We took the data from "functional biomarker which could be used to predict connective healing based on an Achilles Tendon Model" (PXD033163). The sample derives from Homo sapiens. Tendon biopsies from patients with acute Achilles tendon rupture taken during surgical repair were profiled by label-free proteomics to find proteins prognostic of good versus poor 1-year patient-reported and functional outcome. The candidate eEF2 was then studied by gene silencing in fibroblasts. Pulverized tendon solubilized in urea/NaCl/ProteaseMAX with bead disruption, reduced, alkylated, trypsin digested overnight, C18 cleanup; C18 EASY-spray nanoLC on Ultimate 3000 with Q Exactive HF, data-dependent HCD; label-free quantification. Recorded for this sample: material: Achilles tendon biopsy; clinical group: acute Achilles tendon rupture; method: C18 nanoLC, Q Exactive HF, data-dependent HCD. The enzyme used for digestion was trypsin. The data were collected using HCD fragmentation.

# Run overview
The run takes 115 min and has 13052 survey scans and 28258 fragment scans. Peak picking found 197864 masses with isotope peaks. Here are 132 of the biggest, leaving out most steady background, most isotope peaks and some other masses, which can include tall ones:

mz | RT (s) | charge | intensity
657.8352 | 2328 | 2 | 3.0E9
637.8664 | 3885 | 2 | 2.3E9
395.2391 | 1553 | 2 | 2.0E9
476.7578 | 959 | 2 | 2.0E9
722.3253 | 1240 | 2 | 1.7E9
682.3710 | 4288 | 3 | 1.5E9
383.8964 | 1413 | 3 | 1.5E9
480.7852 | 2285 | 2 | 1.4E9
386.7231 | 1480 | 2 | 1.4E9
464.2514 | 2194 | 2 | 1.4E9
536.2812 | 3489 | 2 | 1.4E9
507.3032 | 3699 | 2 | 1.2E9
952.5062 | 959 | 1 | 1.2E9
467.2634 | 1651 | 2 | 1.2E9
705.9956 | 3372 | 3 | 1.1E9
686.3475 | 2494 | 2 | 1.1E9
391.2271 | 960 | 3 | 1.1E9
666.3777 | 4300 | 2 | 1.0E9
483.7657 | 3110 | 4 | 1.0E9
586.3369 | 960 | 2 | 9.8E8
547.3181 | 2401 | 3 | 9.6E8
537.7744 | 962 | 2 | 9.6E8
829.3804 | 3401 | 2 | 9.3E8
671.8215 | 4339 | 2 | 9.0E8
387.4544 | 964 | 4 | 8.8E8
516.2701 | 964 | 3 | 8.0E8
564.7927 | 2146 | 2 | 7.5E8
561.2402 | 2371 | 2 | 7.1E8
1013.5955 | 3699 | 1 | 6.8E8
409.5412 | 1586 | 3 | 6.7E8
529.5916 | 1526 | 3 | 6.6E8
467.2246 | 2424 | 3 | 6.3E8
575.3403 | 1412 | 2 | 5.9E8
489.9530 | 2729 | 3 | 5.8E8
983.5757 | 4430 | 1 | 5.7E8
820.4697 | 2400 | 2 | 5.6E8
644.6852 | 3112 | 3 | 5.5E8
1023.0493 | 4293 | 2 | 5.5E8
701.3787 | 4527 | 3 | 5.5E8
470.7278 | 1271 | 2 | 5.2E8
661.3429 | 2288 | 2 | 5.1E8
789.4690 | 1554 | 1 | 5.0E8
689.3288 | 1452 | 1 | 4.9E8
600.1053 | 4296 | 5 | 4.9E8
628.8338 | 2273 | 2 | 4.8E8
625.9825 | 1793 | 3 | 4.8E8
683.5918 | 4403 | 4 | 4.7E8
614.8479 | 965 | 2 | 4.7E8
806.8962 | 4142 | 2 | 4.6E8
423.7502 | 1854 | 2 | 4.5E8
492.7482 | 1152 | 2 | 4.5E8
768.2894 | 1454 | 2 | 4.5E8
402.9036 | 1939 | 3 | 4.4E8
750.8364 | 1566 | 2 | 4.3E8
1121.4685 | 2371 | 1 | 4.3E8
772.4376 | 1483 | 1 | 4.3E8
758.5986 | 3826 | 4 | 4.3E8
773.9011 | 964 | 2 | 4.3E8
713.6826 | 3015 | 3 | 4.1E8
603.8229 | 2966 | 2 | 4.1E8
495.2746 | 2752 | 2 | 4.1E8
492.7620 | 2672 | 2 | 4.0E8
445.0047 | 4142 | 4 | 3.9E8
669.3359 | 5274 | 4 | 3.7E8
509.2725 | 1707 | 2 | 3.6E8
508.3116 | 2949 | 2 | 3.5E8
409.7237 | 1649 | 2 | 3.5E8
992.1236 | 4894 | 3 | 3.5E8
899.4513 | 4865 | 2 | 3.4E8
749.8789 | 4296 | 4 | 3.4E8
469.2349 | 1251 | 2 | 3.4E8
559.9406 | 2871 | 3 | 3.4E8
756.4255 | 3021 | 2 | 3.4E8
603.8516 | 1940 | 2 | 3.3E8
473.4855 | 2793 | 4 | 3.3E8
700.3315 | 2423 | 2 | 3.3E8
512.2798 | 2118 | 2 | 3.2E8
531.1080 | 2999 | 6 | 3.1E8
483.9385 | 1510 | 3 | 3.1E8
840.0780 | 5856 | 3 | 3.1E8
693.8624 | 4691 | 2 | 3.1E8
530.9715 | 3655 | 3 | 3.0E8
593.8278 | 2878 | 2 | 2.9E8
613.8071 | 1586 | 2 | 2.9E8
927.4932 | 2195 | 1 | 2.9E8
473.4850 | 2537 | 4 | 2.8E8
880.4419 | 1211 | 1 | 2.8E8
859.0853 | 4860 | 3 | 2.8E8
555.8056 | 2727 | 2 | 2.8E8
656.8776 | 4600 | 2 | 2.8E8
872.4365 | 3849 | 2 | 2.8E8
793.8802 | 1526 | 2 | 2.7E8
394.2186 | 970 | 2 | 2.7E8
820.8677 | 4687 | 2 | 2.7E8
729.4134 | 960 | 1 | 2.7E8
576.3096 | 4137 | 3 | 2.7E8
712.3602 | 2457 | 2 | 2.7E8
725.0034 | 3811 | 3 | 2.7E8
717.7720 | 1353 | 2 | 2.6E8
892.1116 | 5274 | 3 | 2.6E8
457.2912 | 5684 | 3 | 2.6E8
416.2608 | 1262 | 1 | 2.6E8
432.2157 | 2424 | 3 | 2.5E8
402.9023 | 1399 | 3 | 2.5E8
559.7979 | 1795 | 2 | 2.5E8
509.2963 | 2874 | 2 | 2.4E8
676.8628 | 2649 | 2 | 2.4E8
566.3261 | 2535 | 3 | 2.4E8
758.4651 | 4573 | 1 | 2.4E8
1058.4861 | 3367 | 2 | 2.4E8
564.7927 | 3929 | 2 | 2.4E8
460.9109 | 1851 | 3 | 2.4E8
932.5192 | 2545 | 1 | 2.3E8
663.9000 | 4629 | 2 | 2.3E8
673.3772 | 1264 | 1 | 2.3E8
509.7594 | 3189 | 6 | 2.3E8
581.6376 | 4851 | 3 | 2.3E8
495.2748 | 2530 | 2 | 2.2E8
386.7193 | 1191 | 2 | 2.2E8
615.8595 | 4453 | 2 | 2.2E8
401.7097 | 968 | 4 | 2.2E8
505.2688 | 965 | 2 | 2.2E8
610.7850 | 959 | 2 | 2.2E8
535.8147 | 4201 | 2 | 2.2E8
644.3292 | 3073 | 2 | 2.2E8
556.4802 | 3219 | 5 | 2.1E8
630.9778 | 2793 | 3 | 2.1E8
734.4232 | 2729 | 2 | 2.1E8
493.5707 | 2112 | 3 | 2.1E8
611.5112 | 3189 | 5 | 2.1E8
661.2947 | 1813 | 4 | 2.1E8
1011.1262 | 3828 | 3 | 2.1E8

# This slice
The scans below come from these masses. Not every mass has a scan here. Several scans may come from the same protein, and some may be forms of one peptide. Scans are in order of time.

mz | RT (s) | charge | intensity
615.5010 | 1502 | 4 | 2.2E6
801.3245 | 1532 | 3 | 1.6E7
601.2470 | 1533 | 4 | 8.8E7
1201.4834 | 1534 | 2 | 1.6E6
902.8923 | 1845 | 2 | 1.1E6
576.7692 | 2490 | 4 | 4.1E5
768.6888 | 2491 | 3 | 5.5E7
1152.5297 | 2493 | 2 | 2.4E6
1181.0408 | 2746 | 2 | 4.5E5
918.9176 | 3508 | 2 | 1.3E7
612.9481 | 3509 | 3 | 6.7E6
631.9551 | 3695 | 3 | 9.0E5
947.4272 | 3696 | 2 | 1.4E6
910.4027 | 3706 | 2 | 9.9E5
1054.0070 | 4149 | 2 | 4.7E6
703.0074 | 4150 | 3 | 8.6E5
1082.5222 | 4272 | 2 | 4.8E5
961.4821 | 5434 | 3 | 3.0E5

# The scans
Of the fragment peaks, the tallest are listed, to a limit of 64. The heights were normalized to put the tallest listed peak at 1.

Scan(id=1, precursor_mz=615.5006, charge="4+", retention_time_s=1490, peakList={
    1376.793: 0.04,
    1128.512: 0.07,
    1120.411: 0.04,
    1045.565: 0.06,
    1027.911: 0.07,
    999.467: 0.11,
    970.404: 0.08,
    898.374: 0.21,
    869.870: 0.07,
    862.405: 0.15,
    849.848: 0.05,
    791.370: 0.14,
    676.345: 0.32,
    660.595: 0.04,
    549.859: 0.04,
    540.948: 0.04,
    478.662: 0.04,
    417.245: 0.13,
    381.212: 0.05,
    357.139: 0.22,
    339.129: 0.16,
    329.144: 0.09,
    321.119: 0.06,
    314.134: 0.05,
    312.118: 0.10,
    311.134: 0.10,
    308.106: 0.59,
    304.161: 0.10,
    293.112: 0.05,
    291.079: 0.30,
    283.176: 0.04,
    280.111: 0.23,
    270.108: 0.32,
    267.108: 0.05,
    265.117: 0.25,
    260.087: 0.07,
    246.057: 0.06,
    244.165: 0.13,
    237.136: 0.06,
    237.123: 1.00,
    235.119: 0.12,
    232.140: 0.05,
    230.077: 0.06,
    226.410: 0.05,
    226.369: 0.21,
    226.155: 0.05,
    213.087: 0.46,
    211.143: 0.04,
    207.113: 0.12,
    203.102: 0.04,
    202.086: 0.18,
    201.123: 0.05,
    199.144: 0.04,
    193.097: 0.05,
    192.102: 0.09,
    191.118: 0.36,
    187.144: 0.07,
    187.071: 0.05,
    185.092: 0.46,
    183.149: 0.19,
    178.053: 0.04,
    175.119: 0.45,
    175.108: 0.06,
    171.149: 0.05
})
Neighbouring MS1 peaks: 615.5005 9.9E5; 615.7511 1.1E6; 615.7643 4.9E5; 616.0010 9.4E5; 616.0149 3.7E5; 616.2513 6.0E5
Peptide: FC(+57.02)PDGSPSEC(+57.02)H(+57.02)EHADC(+57.02)VLER (55%); or FC(+57.02)PDGSPSE(+57.02)C(+57.02)HEHADC(+57.02)VLER (15%)
The doubt is over which residue is modified.
Protein: Cartilage oligomeric matrix protein (COMP, P49747), if the peptide is right
Identified fragments for the leading candidate: {"175.119": "y1", "304.161": "y2", "417.245": "y3", "676.345": "y5", "791.370": "y6", "862.405": "y7", "999.467": "y8", "1128.512": "y9", "849.848": "y13^2", "898.374": "y14^2", "970.404": "y16^2", "1027.911": "y17^2", "308.106": "b2", "280.111": "a2", "260.087": "internal-DGS", "270.108": "internal-PDG", "314.134": "internal-PSE", "329.144": "internal-GSPS", "357.139": "internal-PDGS"}

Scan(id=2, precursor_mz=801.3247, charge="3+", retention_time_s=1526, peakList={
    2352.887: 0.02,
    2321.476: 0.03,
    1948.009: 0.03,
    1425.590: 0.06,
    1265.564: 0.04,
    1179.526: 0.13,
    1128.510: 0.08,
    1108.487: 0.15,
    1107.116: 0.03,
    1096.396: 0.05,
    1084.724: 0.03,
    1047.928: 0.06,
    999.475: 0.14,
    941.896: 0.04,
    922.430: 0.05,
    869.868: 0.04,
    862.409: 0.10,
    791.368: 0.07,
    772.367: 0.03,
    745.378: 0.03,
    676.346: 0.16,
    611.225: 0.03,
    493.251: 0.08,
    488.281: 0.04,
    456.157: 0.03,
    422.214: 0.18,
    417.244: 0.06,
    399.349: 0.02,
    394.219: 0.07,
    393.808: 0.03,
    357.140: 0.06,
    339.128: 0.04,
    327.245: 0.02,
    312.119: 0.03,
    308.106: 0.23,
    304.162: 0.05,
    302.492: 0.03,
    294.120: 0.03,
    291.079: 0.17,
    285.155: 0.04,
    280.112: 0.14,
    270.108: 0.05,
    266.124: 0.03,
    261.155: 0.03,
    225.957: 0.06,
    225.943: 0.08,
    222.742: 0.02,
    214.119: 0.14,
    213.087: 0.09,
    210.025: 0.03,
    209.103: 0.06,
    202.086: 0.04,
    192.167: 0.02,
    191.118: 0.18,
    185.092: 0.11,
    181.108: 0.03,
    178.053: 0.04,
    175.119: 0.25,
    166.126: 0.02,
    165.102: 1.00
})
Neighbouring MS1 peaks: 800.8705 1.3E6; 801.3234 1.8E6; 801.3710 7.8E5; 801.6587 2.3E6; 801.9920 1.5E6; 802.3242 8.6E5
Peptide: FC(+57.02)PDGSPSEC(+57.02)HEHADC(+57.02)VLER (99%)
Protein: Cartilage oligomeric matrix protein (COMP, P49747)
Identified fragments: {"175.119": "y1", "304.162": "y2", "417.244": "y3", "676.346": "y5", "791.368": "y6", "862.409": "y7", "999.475": "y8", "1128.510": "y9", "1265.564": "y10", "1425.590": "y11", "869.868": "y14^2", "941.896": "y16^2", "1047.928": "y18^2", "308.106": "b2", "280.112": "a2", "270.108": "internal-PDG", "357.140": "internal-PDGS", "611.225": "internal-PSEC(+57.02)H"}

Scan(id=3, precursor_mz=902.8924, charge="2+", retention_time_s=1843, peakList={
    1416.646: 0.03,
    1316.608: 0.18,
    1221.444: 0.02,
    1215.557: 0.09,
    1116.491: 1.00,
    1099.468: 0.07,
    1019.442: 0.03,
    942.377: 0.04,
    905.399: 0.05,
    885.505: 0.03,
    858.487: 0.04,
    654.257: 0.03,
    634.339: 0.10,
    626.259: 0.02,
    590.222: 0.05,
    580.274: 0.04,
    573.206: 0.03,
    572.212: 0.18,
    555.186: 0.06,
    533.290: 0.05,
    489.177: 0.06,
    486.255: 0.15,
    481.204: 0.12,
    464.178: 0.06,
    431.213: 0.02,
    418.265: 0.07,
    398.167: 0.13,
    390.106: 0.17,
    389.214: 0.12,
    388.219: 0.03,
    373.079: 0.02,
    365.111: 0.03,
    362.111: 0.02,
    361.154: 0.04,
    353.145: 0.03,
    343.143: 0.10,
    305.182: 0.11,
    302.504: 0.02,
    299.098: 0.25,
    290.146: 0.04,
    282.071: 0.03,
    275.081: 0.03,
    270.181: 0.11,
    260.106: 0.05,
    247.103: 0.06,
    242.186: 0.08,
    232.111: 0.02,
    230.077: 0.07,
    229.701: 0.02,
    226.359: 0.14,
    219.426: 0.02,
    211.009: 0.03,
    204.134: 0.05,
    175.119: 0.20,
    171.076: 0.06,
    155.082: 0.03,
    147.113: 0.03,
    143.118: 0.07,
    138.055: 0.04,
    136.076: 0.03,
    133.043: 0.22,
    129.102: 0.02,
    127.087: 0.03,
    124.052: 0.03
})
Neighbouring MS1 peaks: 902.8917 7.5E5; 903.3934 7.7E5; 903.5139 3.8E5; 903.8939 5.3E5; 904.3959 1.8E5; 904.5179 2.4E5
Peptide: DNC(+57.02)VTVPNSGQEDVDR (99%)
Protein: Cartilage oligomeric matrix protein (COMP, P49747)
Identified fragments: {"175.119": "y1", "290.146": "y2", "389.214": "y3", "905.399": "y8", "1019.442": "y9", "1116.491": "y10", "1215.557": "y11", "1316.608": "y12", "230.077": "b2", "390.106": "b3", "489.177": "b4", "590.222": "b5", "1099.468": "y10-NH3", "373.079": "b3-NH3", "572.212": "b5-H2O", "362.111": "a3", "232.111": "internal-C(+57.02)V-CO", "260.106": "internal-C(+57.02)V", "275.081": "internal-NC(+57.02)", "343.143": "internal-C(+57.02)VT-H2O", "361.154": "internal-C(+57.02)VT", "133.043": "C(cam) immonium"}

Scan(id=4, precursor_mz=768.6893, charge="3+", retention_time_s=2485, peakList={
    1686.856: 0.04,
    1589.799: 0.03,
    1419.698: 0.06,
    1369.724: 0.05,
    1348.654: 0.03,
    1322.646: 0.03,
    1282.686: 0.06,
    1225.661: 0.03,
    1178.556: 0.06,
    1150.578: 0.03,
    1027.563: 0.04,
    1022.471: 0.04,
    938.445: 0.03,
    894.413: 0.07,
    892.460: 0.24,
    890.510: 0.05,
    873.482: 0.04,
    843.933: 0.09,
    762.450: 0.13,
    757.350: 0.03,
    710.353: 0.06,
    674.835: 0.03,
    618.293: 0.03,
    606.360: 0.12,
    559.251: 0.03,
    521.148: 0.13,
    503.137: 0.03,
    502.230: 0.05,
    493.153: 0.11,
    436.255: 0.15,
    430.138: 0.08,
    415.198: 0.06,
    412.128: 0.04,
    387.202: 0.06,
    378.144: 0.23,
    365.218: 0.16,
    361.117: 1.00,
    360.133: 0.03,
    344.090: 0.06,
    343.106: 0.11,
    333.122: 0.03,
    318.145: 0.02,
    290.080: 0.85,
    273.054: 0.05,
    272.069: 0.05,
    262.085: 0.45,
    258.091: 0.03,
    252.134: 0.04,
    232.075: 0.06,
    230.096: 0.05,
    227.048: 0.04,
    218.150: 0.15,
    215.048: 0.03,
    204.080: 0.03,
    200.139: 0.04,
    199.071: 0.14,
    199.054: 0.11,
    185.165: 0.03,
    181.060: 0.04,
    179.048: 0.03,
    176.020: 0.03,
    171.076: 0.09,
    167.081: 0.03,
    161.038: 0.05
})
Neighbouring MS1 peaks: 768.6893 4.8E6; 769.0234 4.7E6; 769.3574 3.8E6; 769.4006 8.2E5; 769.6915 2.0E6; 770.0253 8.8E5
Peptide: C(+57.02)EAC(+57.02)PPGYSGPTHQGVGLAFAK (99%)
Protein: Cartilage oligomeric matrix protein (COMP, P49747)
Identified fragments: {"218.150": "y2", "365.218": "y3", "436.255": "y4", "606.360": "y6", "762.450": "y8", "890.510": "y9", "1027.563": "y10", "1225.661": "y12", "1282.686": "y13", "1369.724": "y14", "1589.799": "y16", "1686.856": "y17", "843.933": "y17^2", "892.460": "y18^2", "290.080": "b2", "361.117": "b3", "521.148": "b4", "200.139": "y2-H2O", "873.482": "y9-NH3", "272.069": "b2-H2O", "343.106": "b3-H2O", "503.137": "b4-H2O", "262.085": "a2", "333.122": "a3", "493.153": "a4", "204.080": "internal-AC(+57.02)-CO", "230.096": "internal-C(+57.02)P-CO", "232.075": "internal-AC(+57.02)", "252.134": "internal-PPG", "258.091": "internal-C(+57.02)P", "318.145": "internal-PGY", "415.198": "internal-PPGY", "502.230": "internal-PPGYS", "559.251": "internal-PPGYSG"}

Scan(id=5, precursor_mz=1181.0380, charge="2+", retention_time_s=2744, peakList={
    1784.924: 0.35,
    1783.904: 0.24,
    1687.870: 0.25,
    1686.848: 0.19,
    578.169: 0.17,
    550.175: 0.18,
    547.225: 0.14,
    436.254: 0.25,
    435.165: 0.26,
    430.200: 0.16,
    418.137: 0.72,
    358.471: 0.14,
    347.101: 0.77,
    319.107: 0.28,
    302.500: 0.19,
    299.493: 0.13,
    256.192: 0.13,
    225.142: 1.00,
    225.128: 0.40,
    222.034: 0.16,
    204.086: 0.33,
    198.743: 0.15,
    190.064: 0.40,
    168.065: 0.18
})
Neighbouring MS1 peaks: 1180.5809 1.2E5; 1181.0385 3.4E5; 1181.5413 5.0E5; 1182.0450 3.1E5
Peptide: (+57.02)-C(+57.02)EAC(+57.02)PPGYSGPTHQGVGLAFAK (35%)
Protein: Cartilage oligomeric matrix protein (COMP, P49747), if the peptide is right
Identified fragments: {"436.254": "y4", "1686.848": "y17", "1783.904": "y18", "347.101": "b2", "418.137": "b3", "578.169": "b4", "190.064": "a1", "319.107": "a2", "550.175": "a4"}

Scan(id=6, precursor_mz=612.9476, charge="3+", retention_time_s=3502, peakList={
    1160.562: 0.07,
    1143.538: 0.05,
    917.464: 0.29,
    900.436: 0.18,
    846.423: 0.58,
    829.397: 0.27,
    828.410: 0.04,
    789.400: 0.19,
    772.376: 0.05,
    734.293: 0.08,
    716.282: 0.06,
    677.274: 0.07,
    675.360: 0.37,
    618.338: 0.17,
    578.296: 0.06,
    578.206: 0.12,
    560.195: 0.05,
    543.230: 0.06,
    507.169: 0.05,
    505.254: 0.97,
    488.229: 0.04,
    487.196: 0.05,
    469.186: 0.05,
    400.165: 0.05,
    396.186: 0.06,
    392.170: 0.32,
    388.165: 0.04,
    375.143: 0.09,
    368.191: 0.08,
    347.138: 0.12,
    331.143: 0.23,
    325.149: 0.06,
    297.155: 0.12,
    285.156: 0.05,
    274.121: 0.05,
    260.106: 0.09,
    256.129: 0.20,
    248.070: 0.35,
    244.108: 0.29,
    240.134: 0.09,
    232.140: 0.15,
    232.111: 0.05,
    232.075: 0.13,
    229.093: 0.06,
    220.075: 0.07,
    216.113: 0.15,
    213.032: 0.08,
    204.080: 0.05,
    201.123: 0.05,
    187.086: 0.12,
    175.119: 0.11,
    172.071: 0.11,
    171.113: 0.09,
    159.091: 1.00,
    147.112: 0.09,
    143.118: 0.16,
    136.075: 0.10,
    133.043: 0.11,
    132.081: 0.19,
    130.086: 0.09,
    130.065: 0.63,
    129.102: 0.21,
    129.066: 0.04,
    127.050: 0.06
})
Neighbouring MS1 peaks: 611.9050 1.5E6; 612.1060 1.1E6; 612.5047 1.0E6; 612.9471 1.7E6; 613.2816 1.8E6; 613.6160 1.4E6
Peptide: SC(+57.02)VC(+57.02)AVGWAGNGILC(+57.02)GR (99%)
Protein: Cartilage oligomeric matrix protein (COMP, P49747)
Identified fragments: {"175.119": "y1", "232.140": "y2", "392.170": "y3", "505.254": "y4", "618.338": "y5", "675.360": "y6", "789.400": "y7", "846.423": "y8", "917.464": "y9", "1160.562": "y11", "248.070": "b2", "347.138": "b3", "507.169": "b4", "578.206": "b5", "677.274": "b6", "734.293": "b7", "375.143": "y3-NH3", "488.229": "y4-NH3", "772.376": "y7-NH3", "829.397": "y8-NH3", "900.436": "y9-NH3", "1143.538": "y11-NH3", "560.195": "b5-H2O", "716.282": "b7-H2O", "220.075": "a2", "129.066": "internal-AG", "143.118": "internal-AV-CO", "171.113": "internal-AV", "172.071": "internal-GN", "204.080": "internal-C(+57.02)A-CO", "216.113": "internal-GW-CO", "229.093": "internal-GNG", "232.075": "internal-C(+57.02)A", "232.111": "internal-C(+57.02)V-CO", "244.108": "internal-GW", "260.106": "internal-C(+57.02)V", "274.121": "internal-LC(+57.02)", "285.156": "internal-NGI", "331.143": "internal-VC(+57.02)A", "388.165": "internal-C(+57.02)AVG", "133.043": "C(cam) immonium", "159.091": "W immonium"}

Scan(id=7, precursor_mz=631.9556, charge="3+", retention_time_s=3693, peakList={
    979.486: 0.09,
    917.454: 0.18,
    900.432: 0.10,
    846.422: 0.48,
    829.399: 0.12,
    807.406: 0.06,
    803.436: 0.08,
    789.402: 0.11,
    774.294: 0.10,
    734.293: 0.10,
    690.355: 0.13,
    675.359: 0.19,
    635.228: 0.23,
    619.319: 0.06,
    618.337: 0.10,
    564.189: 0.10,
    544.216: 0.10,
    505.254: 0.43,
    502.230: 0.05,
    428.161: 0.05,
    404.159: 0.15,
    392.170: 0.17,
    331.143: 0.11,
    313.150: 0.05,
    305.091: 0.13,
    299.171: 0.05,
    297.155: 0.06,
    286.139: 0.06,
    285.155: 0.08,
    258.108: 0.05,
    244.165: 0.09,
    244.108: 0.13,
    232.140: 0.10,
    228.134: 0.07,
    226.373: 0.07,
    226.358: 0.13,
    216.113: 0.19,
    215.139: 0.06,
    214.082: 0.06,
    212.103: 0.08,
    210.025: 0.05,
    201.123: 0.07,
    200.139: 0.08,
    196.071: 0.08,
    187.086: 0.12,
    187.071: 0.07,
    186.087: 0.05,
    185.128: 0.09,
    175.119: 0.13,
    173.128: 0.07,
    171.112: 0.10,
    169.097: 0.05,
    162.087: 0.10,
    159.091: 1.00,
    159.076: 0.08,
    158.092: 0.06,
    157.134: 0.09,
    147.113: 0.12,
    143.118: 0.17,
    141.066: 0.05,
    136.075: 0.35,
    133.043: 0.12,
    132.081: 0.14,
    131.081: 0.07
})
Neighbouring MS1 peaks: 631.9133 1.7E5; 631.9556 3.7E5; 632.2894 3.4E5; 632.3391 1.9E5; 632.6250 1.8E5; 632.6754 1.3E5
Against scan 6, the neutral mass is about 57.02 Da heavier. The peaks in common include scan 6's y2, y3, y4, y5, y6, y7, y8 and y9. Moved by the same mass: that scan's b2 to 305.091, b3 to 404.159, b4 to 564.189, b5 to 635.228, b6 to 734.293.
Peptide: (+57.02)-SC(+57.02)VC(+57.02)AVGWAGNGILC(+57.02)GR (90%)
Protein: Cartilage oligomeric matrix protein (COMP, P49747)
Identified fragments: {"175.119": "y1", "232.140": "y2", "392.170": "y3", "505.254": "y4", "618.337": "y5", "675.359": "y6", "789.402": "y7", "846.422": "y8", "917.454": "y9", "305.091": "b2", "404.159": "b3", "564.189": "b4", "635.228": "b5", "734.293": "b6", "158.092": "y1-NH3", "829.399": "y8-NH3", "900.432": "y9-NH3", "143.118": "internal-AV-CO", "171.112": "internal-AV", "216.113": "internal-GW-CO", "228.134": "internal-AVG", "244.108": "internal-GW", "285.155": "internal-NGI", "331.143": "internal-VC(+57.02)A", "133.043": "C(cam) immonium", "159.091": "W immonium"}

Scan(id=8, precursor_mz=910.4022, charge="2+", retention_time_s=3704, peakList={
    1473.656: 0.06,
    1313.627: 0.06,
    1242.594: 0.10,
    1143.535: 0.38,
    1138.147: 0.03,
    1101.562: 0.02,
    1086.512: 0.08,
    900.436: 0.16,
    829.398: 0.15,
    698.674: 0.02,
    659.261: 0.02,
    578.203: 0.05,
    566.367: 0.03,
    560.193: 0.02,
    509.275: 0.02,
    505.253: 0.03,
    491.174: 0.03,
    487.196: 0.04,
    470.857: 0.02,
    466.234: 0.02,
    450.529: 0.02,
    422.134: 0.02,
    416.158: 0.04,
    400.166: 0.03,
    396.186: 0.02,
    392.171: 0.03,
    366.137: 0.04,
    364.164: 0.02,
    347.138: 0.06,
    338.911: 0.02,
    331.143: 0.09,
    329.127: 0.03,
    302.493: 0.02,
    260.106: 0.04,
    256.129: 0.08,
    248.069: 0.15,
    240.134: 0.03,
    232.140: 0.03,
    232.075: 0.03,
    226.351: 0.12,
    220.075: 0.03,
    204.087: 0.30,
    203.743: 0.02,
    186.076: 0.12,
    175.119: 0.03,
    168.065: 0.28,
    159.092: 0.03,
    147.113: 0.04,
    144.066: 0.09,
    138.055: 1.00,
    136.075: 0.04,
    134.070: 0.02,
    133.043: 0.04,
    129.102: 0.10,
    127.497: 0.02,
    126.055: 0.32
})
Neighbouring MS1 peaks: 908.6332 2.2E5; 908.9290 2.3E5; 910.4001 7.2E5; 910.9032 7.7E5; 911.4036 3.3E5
Against scan 6, this peptide measures about 17.03 Da lighter. The peaks in common include scan 6's b2, b3, b5, y1, y2, y3 and y4. Moved by the same mass: scan 6's y8 to 829.398, y9 to 900.436, y11 to 1143.535.
Peptide: SC(+57.02)VC(+57.02)AVGWAGN(-17.03)GILC(+57.02)GR (70%)
Protein: Cartilage oligomeric matrix protein (COMP, P49747), if the peptide is right
Identified fragments: {"175.119": "y1", "232.140": "y2", "392.171": "y3", "505.253": "y4", "829.398": "y8", "900.436": "y9", "1086.512": "y10", "1143.535": "y11", "1242.594": "y12", "1313.627": "y13", "1473.656": "y14", "248.069": "b2", "347.138": "b3", "578.203": "b5", "329.127": "b3-H2O", "560.193": "b5-H2O", "659.261": "b6-H2O", "220.075": "a2", "331.143": "internal-VC(+57.02)A", "491.174": "internal-C(+57.02)VC(+57.02)A", "133.043": "C(cam) immonium", "159.092": "W immonium"}

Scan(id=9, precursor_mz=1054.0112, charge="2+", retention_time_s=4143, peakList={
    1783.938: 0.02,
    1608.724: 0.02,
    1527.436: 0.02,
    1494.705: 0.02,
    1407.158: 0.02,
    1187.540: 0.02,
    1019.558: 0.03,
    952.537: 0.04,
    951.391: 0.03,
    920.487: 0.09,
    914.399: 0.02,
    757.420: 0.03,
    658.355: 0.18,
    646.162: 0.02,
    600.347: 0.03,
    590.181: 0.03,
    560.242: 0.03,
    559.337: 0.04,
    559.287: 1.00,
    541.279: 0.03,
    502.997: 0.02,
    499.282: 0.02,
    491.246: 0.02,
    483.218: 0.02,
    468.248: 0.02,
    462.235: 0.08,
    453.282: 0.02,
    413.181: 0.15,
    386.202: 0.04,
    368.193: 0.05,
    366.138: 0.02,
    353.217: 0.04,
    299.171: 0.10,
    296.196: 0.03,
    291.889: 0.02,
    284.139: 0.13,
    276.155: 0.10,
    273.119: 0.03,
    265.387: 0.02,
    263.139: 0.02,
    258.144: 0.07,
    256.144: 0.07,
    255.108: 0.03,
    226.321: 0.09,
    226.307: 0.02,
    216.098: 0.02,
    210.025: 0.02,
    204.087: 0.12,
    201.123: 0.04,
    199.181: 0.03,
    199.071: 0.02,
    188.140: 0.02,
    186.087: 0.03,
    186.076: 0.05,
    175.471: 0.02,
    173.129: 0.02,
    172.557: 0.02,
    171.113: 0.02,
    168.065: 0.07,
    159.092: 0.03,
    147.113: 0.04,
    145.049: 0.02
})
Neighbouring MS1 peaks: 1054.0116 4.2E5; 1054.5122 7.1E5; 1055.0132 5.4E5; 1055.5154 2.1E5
Peptide: LGQSLDC(+57.02)NAEVYVVPWEK (99%)
Protein: Kininogen-1 (KNG1, P01042)
Identified fragments: {"147.113": "y1", "276.155": "y2", "462.235": "y3", "559.287": "y4", "658.355": "y5", "757.420": "y6", "920.487": "y7", "1019.558": "y8", "1608.724": "y13", "171.113": "b2", "299.171": "b3", "386.202": "b4", "499.282": "b5", "1187.540": "b11", "258.144": "y2-H2O", "541.279": "y4-H2O", "368.193": "b4-H2O", "173.129": "internal-SL-CO", "186.087": "internal-GQ", "201.123": "internal-SL", "216.098": "internal-QS", "255.108": "internal-GQS-H2O", "256.144": "internal-PW-CO", "263.139": "internal-VY", "273.119": "internal-GQS", "284.139": "internal-PW", "296.196": "internal-VVP", "413.181": "internal-PWE", "159.092": "W immonium"}

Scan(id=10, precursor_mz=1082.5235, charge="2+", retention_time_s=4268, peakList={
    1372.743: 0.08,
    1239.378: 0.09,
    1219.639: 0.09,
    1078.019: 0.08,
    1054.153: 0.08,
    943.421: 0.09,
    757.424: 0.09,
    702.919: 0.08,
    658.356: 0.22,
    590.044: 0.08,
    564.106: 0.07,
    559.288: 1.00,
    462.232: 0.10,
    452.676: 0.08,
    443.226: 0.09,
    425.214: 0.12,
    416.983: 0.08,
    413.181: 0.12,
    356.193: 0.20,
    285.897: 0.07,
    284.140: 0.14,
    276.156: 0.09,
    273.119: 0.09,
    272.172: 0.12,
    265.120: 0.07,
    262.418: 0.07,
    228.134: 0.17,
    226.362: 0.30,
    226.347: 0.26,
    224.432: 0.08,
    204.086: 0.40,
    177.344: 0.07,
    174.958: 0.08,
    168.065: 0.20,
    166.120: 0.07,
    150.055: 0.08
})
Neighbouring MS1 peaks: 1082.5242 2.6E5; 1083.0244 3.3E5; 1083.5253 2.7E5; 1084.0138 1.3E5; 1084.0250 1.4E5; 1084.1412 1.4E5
Relative to scan 9, this peptide measures about 57.02 Da heavier. Shared peaks include that scan's y2, y3, y4, y5 and y6. Moved by the same mass: that scan's b2 to 228.134, b3 to 356.193, b4 to 443.226.
Peptide: (+57.02)-LGQSLDC(+57.02)NAEVYVVPWEK (70%)
Protein: Kininogen-1 (KNG1, P01042), if the peptide is right
Identified fragments: {"276.156": "y2", "462.232": "y3", "559.288": "y4", "658.356": "y5", "757.424": "y6", "1219.639": "y10", "228.134": "b2", "356.193": "b3", "443.226": "b4", "425.214": "b4-H2O", "273.119": "internal-GQS", "284.140": "internal-PW", "413.181": "internal-PWE"}

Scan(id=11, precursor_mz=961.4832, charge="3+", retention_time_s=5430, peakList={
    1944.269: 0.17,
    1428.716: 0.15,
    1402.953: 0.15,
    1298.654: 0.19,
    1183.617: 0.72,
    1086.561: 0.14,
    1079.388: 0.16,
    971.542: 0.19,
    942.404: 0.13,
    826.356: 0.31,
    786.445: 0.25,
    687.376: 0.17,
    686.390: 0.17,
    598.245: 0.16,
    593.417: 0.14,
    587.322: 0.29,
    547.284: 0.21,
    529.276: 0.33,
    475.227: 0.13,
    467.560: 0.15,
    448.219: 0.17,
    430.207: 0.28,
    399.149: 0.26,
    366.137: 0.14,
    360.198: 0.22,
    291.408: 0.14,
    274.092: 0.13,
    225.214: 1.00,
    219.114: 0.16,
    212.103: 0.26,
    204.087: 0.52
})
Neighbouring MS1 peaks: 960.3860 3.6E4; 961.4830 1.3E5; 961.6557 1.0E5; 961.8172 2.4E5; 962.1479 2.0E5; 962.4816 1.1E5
Peptide: AFQTVVLDPEGDAQIDPNWVVLN(+0.98)QGR (60%); or AFQTVVLDPEGDAQIDPN(+0.98)WVVLNQGR (30%)
The doubt is over which residue is modified.
Protein: Cartilage oligomeric matrix protein (COMP, P49747)
Identified fragments for the leading candidate: {"360.198": "y3", "475.227": "y4", "687.376": "y6", "786.445": "y7", "1086.561": "y9", "1183.617": "y10", "1298.654": "y11", "219.114": "b2", "448.219": "b4", "547.284": "b5", "430.207": "b4-H2O", "529.276": "b5-H2O", "399.149": "internal-DPEG", "598.245": "internal-PEGDAQ"}

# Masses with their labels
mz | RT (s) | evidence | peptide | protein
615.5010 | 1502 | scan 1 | FC(+57.02)PDGSPSEC(+57.02)H(+57.02)EHADC(+57.02)VLER (uncertain) | COMP, if the peptide is right
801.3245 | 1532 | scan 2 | FC(+57.02)PDGSPSEC(+57.02)HEHADC(+57.02)VLER | COMP
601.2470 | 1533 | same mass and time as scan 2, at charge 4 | FC(+57.02)PDGSPSEC(+57.02)HEHADC(+57.02)VLER | COMP
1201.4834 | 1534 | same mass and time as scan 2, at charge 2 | FC(+57.02)PDGSPSEC(+57.02)HEHADC(+57.02)VLER | COMP
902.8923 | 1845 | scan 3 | DNC(+57.02)VTVPNSGQEDVDR | COMP
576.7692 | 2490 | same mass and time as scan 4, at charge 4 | C(+57.02)EAC(+57.02)PPGYSGPTHQGVGLAFAK | COMP
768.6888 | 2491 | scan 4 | C(+57.02)EAC(+57.02)PPGYSGPTHQGVGLAFAK | COMP
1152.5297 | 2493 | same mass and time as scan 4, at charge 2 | C(+57.02)EAC(+57.02)PPGYSGPTHQGVGLAFAK | COMP
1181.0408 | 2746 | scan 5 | (+57.02)-C(+57.02)EAC(+57.02)PPGYSGPTHQGVGLAFAK (only a guess) | COMP, if the peptide is right
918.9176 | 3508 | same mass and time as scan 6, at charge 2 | SC(+57.02)VC(+57.02)AVGWAGNGILC(+57.02)GR | COMP
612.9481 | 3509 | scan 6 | SC(+57.02)VC(+57.02)AVGWAGNGILC(+57.02)GR | COMP
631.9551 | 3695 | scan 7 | (+57.02)-SC(+57.02)VC(+57.02)AVGWAGNGILC(+57.02)GR | COMP
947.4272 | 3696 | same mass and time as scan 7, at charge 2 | (+57.02)-SC(+57.02)VC(+57.02)AVGWAGNGILC(+57.02)GR | COMP
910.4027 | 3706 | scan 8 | SC(+57.02)VC(+57.02)AVGWAGN(-17.03)GILC(+57.02)GR (uncertain) | COMP, if the peptide is right
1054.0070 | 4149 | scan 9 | LGQSLDC(+57.02)NAEVYVVPWEK | KNG1
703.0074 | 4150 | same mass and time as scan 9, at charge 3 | LGQSLDC(+57.02)NAEVYVVPWEK | KNG1
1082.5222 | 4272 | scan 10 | (+57.02)-LGQSLDC(+57.02)NAEVYVVPWEK (uncertain) | KNG1, if the peptide is right
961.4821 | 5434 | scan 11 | AFQTVVLDPEGDAQIDPNWVVLN(+0.98)QGR (site uncertain) | COMP

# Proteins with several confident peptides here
- Scans 2, 3, 4, 6, 7 and 11: 5 peptides of Cartilage oligomeric matrix protein (COMP, P49747). These scans cover residues 151-172, 228-247, 252-268, 290-305 and 533-558 of its 757 residues. Scans 1, 5 and 8 may belong here too.